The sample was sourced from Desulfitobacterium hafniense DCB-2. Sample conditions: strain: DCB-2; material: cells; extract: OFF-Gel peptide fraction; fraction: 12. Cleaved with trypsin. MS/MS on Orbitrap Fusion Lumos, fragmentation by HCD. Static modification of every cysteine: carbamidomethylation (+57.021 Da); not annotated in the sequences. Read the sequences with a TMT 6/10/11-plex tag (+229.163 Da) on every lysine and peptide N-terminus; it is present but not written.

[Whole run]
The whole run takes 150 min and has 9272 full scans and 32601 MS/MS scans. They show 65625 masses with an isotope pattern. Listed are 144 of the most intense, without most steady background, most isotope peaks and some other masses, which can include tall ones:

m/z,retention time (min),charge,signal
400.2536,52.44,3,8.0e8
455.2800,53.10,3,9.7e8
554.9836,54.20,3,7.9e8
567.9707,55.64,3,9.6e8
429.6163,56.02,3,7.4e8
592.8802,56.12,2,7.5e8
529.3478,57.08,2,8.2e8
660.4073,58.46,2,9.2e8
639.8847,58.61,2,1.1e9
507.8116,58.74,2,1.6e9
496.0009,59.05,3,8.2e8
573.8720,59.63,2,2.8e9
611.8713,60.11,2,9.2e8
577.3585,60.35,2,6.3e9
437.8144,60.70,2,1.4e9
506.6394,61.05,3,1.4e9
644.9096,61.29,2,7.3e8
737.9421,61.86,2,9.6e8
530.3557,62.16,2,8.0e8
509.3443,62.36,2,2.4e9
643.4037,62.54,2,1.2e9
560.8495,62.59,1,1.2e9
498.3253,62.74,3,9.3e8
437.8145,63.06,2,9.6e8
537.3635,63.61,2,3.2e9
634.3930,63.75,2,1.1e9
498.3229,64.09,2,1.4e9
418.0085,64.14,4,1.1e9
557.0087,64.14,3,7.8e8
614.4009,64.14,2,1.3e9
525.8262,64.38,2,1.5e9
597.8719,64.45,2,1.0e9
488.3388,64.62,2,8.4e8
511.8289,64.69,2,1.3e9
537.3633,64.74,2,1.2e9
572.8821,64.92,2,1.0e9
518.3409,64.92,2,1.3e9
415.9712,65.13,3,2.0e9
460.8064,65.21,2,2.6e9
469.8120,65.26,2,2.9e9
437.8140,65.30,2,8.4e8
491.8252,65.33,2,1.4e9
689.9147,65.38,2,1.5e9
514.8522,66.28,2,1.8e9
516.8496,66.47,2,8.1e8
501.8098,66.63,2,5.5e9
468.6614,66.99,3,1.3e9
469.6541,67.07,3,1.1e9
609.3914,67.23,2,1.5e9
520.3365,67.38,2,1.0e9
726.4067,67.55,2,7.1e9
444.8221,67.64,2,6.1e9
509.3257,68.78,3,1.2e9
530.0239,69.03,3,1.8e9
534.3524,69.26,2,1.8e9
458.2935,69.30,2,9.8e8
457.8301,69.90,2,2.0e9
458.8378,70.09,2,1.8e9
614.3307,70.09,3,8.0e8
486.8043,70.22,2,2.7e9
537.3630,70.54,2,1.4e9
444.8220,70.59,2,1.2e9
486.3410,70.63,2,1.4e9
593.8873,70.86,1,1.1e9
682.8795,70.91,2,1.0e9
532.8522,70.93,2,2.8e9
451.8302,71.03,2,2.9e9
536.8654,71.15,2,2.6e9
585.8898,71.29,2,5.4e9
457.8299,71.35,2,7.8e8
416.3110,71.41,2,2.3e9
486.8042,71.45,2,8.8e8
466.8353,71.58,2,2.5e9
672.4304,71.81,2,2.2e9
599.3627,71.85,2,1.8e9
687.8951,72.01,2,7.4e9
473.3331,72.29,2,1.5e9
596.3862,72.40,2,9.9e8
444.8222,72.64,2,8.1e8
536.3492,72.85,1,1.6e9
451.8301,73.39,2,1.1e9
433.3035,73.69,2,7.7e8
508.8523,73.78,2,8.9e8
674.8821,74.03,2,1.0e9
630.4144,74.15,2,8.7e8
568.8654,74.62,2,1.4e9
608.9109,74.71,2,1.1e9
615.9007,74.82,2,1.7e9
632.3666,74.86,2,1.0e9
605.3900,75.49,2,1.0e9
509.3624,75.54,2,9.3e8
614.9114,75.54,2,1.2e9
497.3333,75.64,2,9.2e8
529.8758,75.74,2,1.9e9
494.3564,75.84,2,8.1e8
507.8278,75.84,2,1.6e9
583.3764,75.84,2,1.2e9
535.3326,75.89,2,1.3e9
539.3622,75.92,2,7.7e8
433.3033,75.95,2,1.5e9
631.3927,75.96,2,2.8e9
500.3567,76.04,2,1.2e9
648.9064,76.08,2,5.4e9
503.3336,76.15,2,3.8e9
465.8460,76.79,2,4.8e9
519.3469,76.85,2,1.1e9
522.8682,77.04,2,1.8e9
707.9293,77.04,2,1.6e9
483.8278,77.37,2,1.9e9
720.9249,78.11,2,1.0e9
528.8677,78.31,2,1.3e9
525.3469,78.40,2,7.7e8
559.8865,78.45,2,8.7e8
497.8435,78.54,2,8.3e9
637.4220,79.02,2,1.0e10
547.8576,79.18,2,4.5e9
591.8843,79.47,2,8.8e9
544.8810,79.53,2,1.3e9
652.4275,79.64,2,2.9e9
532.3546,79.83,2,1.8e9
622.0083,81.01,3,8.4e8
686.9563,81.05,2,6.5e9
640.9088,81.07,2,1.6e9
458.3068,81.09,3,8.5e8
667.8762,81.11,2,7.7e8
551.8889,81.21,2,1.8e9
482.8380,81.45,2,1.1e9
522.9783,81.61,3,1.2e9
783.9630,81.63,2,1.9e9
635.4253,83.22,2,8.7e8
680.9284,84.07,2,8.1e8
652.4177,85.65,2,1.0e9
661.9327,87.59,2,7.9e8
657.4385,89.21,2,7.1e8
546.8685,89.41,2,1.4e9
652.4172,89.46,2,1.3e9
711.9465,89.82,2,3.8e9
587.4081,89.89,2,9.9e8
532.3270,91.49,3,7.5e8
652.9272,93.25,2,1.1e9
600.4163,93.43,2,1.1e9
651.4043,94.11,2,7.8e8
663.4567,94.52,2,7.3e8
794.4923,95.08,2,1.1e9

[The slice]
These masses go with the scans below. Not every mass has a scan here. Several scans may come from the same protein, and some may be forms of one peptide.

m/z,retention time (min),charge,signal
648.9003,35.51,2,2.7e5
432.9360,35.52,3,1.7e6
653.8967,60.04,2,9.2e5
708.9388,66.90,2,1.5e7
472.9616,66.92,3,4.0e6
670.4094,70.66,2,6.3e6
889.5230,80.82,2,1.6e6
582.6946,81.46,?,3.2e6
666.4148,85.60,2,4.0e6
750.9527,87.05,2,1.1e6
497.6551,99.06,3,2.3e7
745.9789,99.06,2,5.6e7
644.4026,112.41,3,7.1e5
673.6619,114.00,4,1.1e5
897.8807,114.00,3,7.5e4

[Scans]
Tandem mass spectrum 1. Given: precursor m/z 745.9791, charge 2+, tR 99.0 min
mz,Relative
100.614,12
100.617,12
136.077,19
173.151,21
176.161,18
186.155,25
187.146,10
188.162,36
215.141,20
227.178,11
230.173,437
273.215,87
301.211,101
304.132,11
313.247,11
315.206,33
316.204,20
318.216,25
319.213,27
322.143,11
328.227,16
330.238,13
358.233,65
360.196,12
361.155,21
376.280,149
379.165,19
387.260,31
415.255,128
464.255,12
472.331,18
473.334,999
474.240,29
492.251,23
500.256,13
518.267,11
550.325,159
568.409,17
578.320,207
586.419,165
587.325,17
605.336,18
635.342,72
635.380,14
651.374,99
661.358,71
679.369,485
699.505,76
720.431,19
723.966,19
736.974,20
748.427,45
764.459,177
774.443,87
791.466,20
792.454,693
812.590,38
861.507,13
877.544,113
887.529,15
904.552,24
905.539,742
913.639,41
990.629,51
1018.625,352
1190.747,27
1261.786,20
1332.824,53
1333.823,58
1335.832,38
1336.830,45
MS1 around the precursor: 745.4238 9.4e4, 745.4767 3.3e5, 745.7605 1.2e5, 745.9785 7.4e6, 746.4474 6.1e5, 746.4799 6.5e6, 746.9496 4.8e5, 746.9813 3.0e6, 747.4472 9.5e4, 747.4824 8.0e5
Putative IDs:
- AGGYTLLLPK	0.99
From: ATP-dependent zinc metalloprotease FtsH (ftsH, B8FZD0)
Interpreted peaks: 136.08 = imm Y, 187.15 = internal TL-CO, 215.14 = internal TL, 227.18 = internal LL, 230.17 = whole tag, 273.22 = a1, 301.21 = b1, 304.13 = internal GYT-H2O, 322.14 = internal GYT, 328.23 = internal TLL, 330.24 = a2, 358.23 = b2, 376.28 = y1, 379.17 = internal GGYT, 387.26 = a3, 415.26 = b3, 473.33 = y2, 550.33 = a4, 568.41 = y3-H2O, 578.32 = b4, 586.42 = y3, 651.37 = a5, 661.36 = b5-H2O, 679.37 = b5, 699.51 = y4, 736.97 = prec-H2O²⁺, 764.46 = a6, 774.44 = b6-H2O, 792.45 = b6, 812.59 = y5, 877.54 = a7, 887.53 = b7-H2O, 905.54 = b7, 913.64 = y6, 990.63 = a8, 1018.63 = b8, 1190.75 = y9

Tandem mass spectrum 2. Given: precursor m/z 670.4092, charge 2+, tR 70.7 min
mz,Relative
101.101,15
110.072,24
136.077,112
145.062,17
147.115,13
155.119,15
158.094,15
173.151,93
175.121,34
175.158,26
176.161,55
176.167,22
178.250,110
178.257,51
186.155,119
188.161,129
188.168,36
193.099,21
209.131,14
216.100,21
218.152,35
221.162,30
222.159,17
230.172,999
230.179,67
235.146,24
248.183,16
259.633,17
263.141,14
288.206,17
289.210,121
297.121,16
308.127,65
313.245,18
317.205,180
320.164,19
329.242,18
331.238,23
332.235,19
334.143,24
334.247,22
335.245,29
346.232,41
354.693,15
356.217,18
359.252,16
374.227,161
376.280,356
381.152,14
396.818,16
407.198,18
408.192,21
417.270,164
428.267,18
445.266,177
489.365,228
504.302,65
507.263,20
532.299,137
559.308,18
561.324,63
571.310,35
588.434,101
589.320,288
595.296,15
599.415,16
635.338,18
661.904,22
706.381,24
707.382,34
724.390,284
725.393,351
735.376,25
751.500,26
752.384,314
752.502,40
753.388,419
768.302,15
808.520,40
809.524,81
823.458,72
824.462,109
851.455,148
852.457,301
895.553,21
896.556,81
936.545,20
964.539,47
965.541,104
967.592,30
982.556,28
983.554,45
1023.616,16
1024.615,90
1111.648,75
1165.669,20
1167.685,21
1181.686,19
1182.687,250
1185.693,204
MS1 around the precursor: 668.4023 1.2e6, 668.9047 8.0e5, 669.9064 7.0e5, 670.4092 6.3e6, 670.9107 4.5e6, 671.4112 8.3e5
Putative IDs:
- SGASGYVLK	0.99
From: Stage 0 sporulation protein A homolog (Dhaf_1230, B8G172)
Interpreted peaks: 136.08 = imm Y, 216.10 = internal GAS, 230.17 = whole tag, 289.21 = a1, 308.13 = internal SGY, 317.21 = b1, 320.16 = internal GYV, 346.23 = a2, 356.22 = b2-H2O, 359.25 = y1-NH3, 374.23 = b2, 376.28 = y1, 407.20 = internal SGYV, 417.27 = a3, 445.27 = b3, 489.37 = y2, 504.30 = a4, 532.30 = b4, 561.32 = a5, 571.31 = b5-H2O, 588.43 = y3, 589.32 = b5, 724.39 = a6, 751.50 = y4, 752.38 = b6, 808.52 = y5, 823.46 = a7, 851.46 = b7, 895.55 = y6, 936.55 = a8, 964.54 = b8, 1023.62 = y8

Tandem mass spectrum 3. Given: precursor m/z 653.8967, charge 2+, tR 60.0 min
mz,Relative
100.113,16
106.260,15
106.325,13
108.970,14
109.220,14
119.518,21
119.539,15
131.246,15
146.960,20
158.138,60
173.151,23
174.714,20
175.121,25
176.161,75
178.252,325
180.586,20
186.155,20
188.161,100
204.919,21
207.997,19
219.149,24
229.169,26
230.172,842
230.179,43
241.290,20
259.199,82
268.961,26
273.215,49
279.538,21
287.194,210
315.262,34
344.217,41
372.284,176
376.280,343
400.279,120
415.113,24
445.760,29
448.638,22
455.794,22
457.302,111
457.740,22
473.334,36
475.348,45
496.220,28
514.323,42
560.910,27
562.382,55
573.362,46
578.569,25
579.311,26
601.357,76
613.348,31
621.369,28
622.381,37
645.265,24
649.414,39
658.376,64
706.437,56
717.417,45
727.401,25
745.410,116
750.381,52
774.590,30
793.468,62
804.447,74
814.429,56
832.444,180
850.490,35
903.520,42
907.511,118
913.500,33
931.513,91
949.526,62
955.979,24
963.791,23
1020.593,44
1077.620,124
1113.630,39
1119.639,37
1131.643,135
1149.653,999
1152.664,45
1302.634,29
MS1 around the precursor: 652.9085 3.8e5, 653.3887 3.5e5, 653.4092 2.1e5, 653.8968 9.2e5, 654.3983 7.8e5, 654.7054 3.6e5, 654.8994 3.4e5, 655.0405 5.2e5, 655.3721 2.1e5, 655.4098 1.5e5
Putative IDs:
- GLGGSGSSVK	0.99
Interpreted peaks: 230.17 = whole tag, 259.20 = a1, 287.19 = b1, 372.28 = a2, 376.28 = y1, 400.28 = b2, 457.30 = b3, 475.35 = y2, 514.32 = b4, 562.38 = y3, 573.36 = a5, 601.36 = b5, 649.41 = y4, 658.38 = b6, 706.44 = y5, 717.42 = a7, 727.40 = b7-H2O, 745.41 = b7, 793.47 = y6, 804.45 = a8, 814.43 = b8-H2O, 832.44 = b8, 850.49 = y7, 903.52 = a9, 907.51 = y8, 913.50 = b9-H2O, 931.51 = b9, 1020.59 = y9

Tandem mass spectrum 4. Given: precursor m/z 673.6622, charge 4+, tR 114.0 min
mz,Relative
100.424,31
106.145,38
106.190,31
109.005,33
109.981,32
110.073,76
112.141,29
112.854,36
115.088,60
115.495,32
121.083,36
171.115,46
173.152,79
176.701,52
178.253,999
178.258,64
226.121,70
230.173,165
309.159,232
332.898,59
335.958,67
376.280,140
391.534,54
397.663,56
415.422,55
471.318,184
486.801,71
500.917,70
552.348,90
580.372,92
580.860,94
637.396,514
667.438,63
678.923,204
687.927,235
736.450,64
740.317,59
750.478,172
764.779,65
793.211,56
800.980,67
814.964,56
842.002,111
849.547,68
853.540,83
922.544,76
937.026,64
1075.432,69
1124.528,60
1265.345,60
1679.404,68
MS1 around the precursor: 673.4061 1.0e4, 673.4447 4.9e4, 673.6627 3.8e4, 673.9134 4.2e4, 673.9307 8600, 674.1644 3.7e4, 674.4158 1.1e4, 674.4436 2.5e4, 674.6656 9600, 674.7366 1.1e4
Putative IDs:
- AGIPVVSHLGLTPQTAAVLGGFK	0.99
From: 3-methyl-2-oxobutanoate hydroxymethyltransferase (panB, B8G1S3)
Interpreted peaks: 110.07 = imm H, 171.12 = internal GI, 226.12 = internal PQ, 230.17 = whole tag, 376.28 = y1, 471.32 = b3, 486.80 = b8-H2O²⁺, 552.35 = b9²⁺, 580.37 = y3, 580.86 = b10²⁺, 637.40 = y4, 667.44 = b5, 678.92 = b12-H2O²⁺, 687.93 = b12²⁺, 736.45 = b13²⁺, 750.48 = y5, 842.00 = b15-H2O²⁺, 849.55 = y6, 853.54 = b7

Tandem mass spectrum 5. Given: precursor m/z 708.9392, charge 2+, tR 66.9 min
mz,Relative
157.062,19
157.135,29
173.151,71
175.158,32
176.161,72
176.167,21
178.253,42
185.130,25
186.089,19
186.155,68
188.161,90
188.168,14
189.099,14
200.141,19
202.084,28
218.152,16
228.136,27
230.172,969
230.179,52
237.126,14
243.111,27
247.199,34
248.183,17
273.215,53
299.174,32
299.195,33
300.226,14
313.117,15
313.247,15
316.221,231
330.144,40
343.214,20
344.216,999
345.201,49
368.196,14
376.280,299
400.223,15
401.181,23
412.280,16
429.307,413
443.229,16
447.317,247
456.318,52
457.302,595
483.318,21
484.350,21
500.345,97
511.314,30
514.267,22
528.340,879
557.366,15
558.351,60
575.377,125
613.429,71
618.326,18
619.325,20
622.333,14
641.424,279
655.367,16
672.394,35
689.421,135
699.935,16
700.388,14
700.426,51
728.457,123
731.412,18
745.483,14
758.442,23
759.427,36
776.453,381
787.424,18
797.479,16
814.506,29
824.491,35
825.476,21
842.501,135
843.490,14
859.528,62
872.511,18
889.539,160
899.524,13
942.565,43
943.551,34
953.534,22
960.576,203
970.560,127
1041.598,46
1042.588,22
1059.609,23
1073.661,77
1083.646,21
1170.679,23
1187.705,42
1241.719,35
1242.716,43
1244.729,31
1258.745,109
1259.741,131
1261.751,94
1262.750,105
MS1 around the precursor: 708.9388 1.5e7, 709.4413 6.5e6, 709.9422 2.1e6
Putative IDs:
- NIAISNQAK	0.99
From: DUF2178 domain-containing protein (Dhaf_0095, B8FY59)
Interpreted peaks: 157.14 = internal IA-CO, 185.13 = internal IA, 202.08 = internal SN, 230.17 = whole tag, 243.11 = internal NQ, 316.22 = a1, 330.14 = internal SNQ, 344.22 = b1, 376.28 = y1, 401.18 = internal SNQA, 429.31 = a2, 443.23 = internal ISNQ, 447.32 = y2, 457.30 = b2, 500.35 = a3, 511.31 = b3-NH3, 528.34 = b3, 557.37 = y3-H2O, 558.35 = y3-NH3, 575.38 = y3, 613.43 = a4, 641.42 = b4, 672.39 = y4-NH3, 689.42 = y4, 699.94 = prec-H2O²⁺, 700.43 = prec-NH3²⁺, 728.46 = b5, 758.44 = y5-H2O, 759.43 = y5-NH3, 776.45 = y5, 814.51 = a6, 824.49 = b6-H2O, 825.48 = b6-NH3, 842.50 = b6, 872.51 = y6-NH3, 889.54 = y6, 942.57 = y7-H2O, 943.55 = y7-NH3, 953.53 = b7-NH3, 960.58 = y7, 970.56 = b7, 1041.60 = b8, 1073.66 = y8

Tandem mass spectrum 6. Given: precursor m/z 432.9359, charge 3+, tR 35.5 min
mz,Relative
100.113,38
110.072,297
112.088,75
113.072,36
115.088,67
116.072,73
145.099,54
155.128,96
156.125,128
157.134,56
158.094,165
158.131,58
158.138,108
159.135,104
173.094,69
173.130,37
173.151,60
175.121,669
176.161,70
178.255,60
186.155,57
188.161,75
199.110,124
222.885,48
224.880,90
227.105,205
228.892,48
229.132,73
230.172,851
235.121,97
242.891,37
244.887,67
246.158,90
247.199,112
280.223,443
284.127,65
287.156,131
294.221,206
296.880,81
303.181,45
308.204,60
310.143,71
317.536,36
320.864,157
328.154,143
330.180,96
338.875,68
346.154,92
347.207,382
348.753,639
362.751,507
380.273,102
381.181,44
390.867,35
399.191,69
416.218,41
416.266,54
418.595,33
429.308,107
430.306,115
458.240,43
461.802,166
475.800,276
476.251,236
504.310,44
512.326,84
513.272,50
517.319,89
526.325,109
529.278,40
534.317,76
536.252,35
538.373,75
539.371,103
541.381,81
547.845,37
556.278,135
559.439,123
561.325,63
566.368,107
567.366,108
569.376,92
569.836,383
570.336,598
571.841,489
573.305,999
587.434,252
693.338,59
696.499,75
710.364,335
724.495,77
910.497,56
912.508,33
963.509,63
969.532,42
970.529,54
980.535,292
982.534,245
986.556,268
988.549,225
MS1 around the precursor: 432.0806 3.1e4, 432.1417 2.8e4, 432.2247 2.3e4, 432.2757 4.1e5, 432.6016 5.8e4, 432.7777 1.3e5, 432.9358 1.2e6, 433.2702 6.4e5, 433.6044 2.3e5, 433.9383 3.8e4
Putative IDs:
- KHPETAR	0.99
From: DUF2178 domain-containing protein (Dhaf_0095, B8FY59)
Interpreted peaks: 110.07 = imm H, 112.09 = imm R-NH3, 158.09 = y1-NH3, 175.12 = y1, 229.13 = y2-NH3, 230.17 = whole tag, 246.16 = y2, 287.16 = y5²⁺, 294.22 = b1²⁺, 310.14 = internal PET-H2O, 328.15 = internal PET, 330.18 = y3-NH3, 347.21 = y3, 362.75 = b2²⁺, 399.19 = internal PETA, 458.24 = y4-H2O, 475.80 = b4²⁺, 476.25 = y4, 517.32 = b5-H2O²⁺, 526.33 = b5²⁺, 556.28 = y5-NH3, 559.44 = a1, 573.31 = y5, 587.43 = b1, 693.34 = y6-NH3, 696.50 = a2, 710.36 = y6, 724.50 = b2

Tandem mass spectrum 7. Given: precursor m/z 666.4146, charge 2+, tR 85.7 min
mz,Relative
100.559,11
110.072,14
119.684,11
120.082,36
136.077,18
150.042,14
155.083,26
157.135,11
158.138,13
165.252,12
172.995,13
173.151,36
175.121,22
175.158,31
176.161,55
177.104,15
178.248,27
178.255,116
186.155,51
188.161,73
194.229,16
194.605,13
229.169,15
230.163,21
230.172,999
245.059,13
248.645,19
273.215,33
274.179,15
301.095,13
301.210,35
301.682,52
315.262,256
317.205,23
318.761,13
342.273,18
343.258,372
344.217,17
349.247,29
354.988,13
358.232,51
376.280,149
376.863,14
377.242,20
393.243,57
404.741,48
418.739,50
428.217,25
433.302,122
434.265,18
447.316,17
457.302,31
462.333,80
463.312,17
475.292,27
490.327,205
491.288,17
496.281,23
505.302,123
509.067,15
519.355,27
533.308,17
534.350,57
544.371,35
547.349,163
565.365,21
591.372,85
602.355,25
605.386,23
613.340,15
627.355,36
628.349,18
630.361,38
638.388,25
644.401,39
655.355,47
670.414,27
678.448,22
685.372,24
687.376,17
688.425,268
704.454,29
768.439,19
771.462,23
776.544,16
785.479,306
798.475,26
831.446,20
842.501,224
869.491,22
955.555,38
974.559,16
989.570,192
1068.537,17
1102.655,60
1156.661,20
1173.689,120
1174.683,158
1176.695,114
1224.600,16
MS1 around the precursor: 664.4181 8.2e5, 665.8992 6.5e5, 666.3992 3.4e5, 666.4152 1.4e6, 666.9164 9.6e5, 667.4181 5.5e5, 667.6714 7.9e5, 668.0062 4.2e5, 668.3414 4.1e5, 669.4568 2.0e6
Putative IDs:
- LFGPPGTGK	0.99
From: ATP-dependent zinc metalloprotease FtsH (ftsH, B8FZD0)
Interpreted peaks: 120.08 = imm F, 155.08 = internal GP, 230.17 = whole tag, 315.26 = a1, 343.26 = b1, 376.28 = y1, 393.24 = y6²⁺, 433.30 = y2, 462.33 = a2, 490.33 = b2, 519.36 = a3, 534.35 = y3, 547.35 = b3, 591.37 = y4, 644.40 = b4, 670.41 = y5-H2O, 688.43 = y5, 785.48 = y6, 798.48 = b6, 842.50 = y7, 989.57 = y8

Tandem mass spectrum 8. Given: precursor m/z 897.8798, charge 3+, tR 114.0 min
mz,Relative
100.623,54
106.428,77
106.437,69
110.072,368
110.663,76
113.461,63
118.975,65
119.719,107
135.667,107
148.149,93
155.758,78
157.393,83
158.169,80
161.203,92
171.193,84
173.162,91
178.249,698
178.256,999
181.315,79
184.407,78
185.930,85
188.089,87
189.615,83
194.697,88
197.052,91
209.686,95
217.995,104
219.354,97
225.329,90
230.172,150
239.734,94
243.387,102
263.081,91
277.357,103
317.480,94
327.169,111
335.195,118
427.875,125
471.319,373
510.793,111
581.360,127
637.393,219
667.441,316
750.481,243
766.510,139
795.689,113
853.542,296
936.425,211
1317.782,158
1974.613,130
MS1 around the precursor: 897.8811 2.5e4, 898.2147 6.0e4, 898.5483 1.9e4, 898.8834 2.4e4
Same neutral mass as scan 4, at another charge and at about the same time. Recurring here: scan 4's b3, b5, b7, y4 and y5.
Putative IDs:
- AGIPVVSHLGLTPQTAAVLGGFK	0.90
From: 3-methyl-2-oxobutanoate hydroxymethyltransferase (panB, B8G1S3)
Interpreted peaks: 110.07 = imm H, 230.17 = whole tag, 327.17 = internal TPQ, 471.32 = b3, 637.39 = y4, 667.44 = b5, 750.48 = y5, 766.51 = b6, 853.54 = b7, 1317.78 = y11

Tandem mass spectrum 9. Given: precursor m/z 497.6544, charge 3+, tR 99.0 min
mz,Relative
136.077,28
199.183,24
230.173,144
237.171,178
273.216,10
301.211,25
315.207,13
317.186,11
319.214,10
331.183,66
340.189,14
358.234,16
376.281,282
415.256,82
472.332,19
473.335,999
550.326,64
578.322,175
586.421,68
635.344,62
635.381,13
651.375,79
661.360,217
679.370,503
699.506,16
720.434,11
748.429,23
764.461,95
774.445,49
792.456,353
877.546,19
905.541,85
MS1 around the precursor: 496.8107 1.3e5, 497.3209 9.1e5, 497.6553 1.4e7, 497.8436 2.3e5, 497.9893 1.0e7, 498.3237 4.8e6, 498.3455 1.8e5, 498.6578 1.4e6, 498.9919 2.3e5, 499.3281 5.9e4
The same neutral mass as scan 1, in a different charge state and at about the same time. Recurring here: scan 1's b4, b5, b6, b7, y1, y2, y3 and y4.
Putative IDs:
- AGGYTLLLPK	0.99
From: ATP-dependent zinc metalloprotease FtsH (ftsH, B8FZD0)
Interpreted peaks: 136.08 = imm Y, 230.17 = whole tag, 237.17 = y2²⁺, 273.22 = a1, 301.21 = b1, 358.23 = b2, 376.28 = y1, 415.26 = b3, 473.34 = y2, 550.33 = a4, 578.32 = b4, 586.42 = y3, 651.38 = a5, 661.36 = b5-H2O, 679.37 = b5, 699.51 = y4, 764.46 = a6, 774.45 = b6-H2O, 792.46 = b6, 877.55 = a7, 905.54 = b7

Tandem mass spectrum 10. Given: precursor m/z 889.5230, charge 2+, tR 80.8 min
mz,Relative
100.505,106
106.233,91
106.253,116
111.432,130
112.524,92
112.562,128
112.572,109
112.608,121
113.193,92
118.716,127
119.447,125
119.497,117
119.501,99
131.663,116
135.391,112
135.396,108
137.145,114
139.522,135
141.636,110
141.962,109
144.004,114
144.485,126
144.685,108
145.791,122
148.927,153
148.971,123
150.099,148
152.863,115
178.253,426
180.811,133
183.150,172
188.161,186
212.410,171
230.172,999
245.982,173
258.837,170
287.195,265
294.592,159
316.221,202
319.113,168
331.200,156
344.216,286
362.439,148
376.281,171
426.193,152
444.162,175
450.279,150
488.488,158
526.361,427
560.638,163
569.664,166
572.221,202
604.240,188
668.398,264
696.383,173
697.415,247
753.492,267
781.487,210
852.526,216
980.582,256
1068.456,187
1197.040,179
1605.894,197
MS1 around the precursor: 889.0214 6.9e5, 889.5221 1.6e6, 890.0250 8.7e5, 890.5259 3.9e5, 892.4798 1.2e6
Putative IDs:
- GGPIGGLAQTGTYK	0.90
From: site-specific DNA-methyltransferase (adenine-specific) (Dhaf_0632, B8FV52)
Interpreted peaks: 230.17 = whole tag, 287.20 = b1, 316.22 = a2, 344.22 = b2, 376.28 = y1, 668.40 = b6, 697.42 = y4, 753.49 = a7, 781.49 = b7, 852.53 = b8, 980.58 = b9

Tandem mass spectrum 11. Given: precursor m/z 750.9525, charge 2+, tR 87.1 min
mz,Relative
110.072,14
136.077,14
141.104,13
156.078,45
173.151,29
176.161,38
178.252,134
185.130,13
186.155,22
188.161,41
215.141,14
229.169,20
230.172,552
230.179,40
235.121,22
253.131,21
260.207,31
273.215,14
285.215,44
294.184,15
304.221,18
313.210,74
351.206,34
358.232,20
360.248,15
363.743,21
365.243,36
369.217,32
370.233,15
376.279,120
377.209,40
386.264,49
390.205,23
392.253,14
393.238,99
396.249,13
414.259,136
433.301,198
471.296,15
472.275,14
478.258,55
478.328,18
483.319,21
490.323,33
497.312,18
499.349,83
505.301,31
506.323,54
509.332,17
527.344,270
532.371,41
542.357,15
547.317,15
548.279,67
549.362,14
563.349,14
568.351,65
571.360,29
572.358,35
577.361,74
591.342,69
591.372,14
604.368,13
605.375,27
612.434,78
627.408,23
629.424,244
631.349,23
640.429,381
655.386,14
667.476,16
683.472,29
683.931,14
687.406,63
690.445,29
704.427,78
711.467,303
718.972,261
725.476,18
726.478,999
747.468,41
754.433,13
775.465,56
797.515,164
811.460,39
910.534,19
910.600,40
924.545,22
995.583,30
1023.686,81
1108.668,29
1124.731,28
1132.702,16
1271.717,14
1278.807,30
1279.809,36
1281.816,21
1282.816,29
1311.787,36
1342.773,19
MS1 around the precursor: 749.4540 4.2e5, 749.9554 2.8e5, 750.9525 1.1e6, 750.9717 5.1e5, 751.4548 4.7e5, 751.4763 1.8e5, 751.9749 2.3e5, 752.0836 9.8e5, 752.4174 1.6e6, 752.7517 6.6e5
Putative IDs:
- YIALGYTNK	0.90
From: Stage 0 sporulation protein A homolog (Dhaf_1230, B8G172)
Interpreted peaks: 136.08 = imm Y, 230.17 = whole tag, 365.24 = a1, 376.28 = y1, 393.24 = b1, 478.33 = a2, 490.32 = y2, 506.32 = b2, 549.36 = a3, 577.36 = b3, 591.37 = y3, 690.45 = b4, 747.47 = b5, 754.43 = y4, 811.46 = y5, 910.53 = b6, 924.55 = y6, 995.58 = y7, 1108.67 = y8

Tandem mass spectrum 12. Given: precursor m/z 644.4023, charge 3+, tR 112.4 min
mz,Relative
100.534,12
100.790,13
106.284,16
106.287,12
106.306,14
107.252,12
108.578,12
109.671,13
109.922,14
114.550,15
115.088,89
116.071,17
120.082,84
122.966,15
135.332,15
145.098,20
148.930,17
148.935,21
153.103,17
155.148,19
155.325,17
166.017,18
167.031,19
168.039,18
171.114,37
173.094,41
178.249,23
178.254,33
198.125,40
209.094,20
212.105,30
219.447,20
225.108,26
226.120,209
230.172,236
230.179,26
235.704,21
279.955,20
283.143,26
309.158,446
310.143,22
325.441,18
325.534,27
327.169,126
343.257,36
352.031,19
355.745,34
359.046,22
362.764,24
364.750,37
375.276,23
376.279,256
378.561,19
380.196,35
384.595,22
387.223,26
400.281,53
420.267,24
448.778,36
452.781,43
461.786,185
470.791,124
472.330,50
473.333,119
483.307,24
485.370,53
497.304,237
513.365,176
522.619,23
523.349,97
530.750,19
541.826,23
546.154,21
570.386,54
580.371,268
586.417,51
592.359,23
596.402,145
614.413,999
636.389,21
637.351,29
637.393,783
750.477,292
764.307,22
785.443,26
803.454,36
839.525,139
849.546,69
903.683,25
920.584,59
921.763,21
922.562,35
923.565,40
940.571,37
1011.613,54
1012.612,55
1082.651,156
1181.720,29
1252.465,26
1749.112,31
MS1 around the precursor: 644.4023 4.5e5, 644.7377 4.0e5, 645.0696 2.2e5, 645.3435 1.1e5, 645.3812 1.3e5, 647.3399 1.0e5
Relative to scan 4, the neutral mass is about 760.43 Da lighter. Recurring here: that scan's y1, y3, y4, y5 and y6.
Putative IDs:
- LGLTPQTAAVLGGFK	0.99
From: 3-methyl-2-oxobutanoate hydroxymethyltransferase (panB, B8G1S3)
Interpreted peaks: 120.08 = imm F, 145.10 = internal TA-CO, 171.11 = internal GL, 173.09 = internal TA, 198.13 = internal PQ-CO, 226.12 = internal PQ, 230.17 = whole tag, 309.16 = internal TPQ-H2O, 327.17 = internal TPQ, 343.26 = b1, 376.28 = y1, 400.28 = b2, 485.37 = a3, 513.37 = b3, 523.35 = y2, 580.37 = y3, 586.42 = a4, 596.40 = b4-H2O, 614.41 = b4, 637.39 = y4, 750.48 = y5, 839.53 = b6, 849.55 = y6, 920.58 = y7, 922.56 = b7-H2O, 923.57 = b7-H2O iso1, 940.57 = b7, 1011.61 = b8, 1012.61 = b8 iso1, 1082.65 = b9, 1181.72 = b10

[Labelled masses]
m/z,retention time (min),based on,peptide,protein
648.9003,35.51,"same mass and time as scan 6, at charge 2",KHPETAR,DUF2178 domain-containing protein (B8FY59)
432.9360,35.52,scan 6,KHPETAR,DUF2178 domain-containing protein (B8FY59)
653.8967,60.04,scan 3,GLGGSGSSVK,-
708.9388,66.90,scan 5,NIAISNQAK,DUF2178 domain-containing protein (B8FY59)
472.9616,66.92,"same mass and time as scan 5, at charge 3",NIAISNQAK,DUF2178 domain-containing protein (B8FY59)
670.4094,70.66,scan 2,SGASGYVLK,Stage 0 sporulation protein A homolog (B8G172)
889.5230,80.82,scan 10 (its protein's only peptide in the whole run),GGPIGGLAQTGTYK,site-specific DNA-methyltransferase (adenine-specific) (B8FV52) (rests on one peptide)
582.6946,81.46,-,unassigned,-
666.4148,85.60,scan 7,LFGPPGTGK,ftsH
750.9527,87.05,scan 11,YIALGYTNK,Stage 0 sporulation protein A homolog (B8G172)
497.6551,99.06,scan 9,AGGYTLLLPK,ftsH
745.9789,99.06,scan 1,AGGYTLLLPK,ftsH
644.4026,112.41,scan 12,LGLTPQTAAVLGGFK,panB
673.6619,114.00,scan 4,AGIPVVSHLGLTPQTAAVLGGFK,panB
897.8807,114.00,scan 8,AGIPVVSHLGLTPQTAAVLGGFK,panB

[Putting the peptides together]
- Scans 1, 7 and 9: 2 peptides of ATP-dependent zinc metalloprotease FtsH (ftsH, B8FZD0). These scans cover residues 195-203 and 447-456 of its 657 residues.
- Scans 2 and 11: 2 peptides of Stage 0 sporulation protein A homolog (Dhaf_1230, B8G172). These scans cover residues 98-106 and 163-171 of its 215 residues.
- Scans 4, 8 and 12: 2 peptides of 3-methyl-2-oxobutanoate hydroxymethyltransferase (panB, B8G1S3). These scans cover residues 129-151 of its 278 residues.
- Scans 5 and 6: 2 peptides of DUF2178 domain-containing protein (Dhaf_0095, B8FY59). These scans cover residues 67-73 and 84-92 of its 145 residues.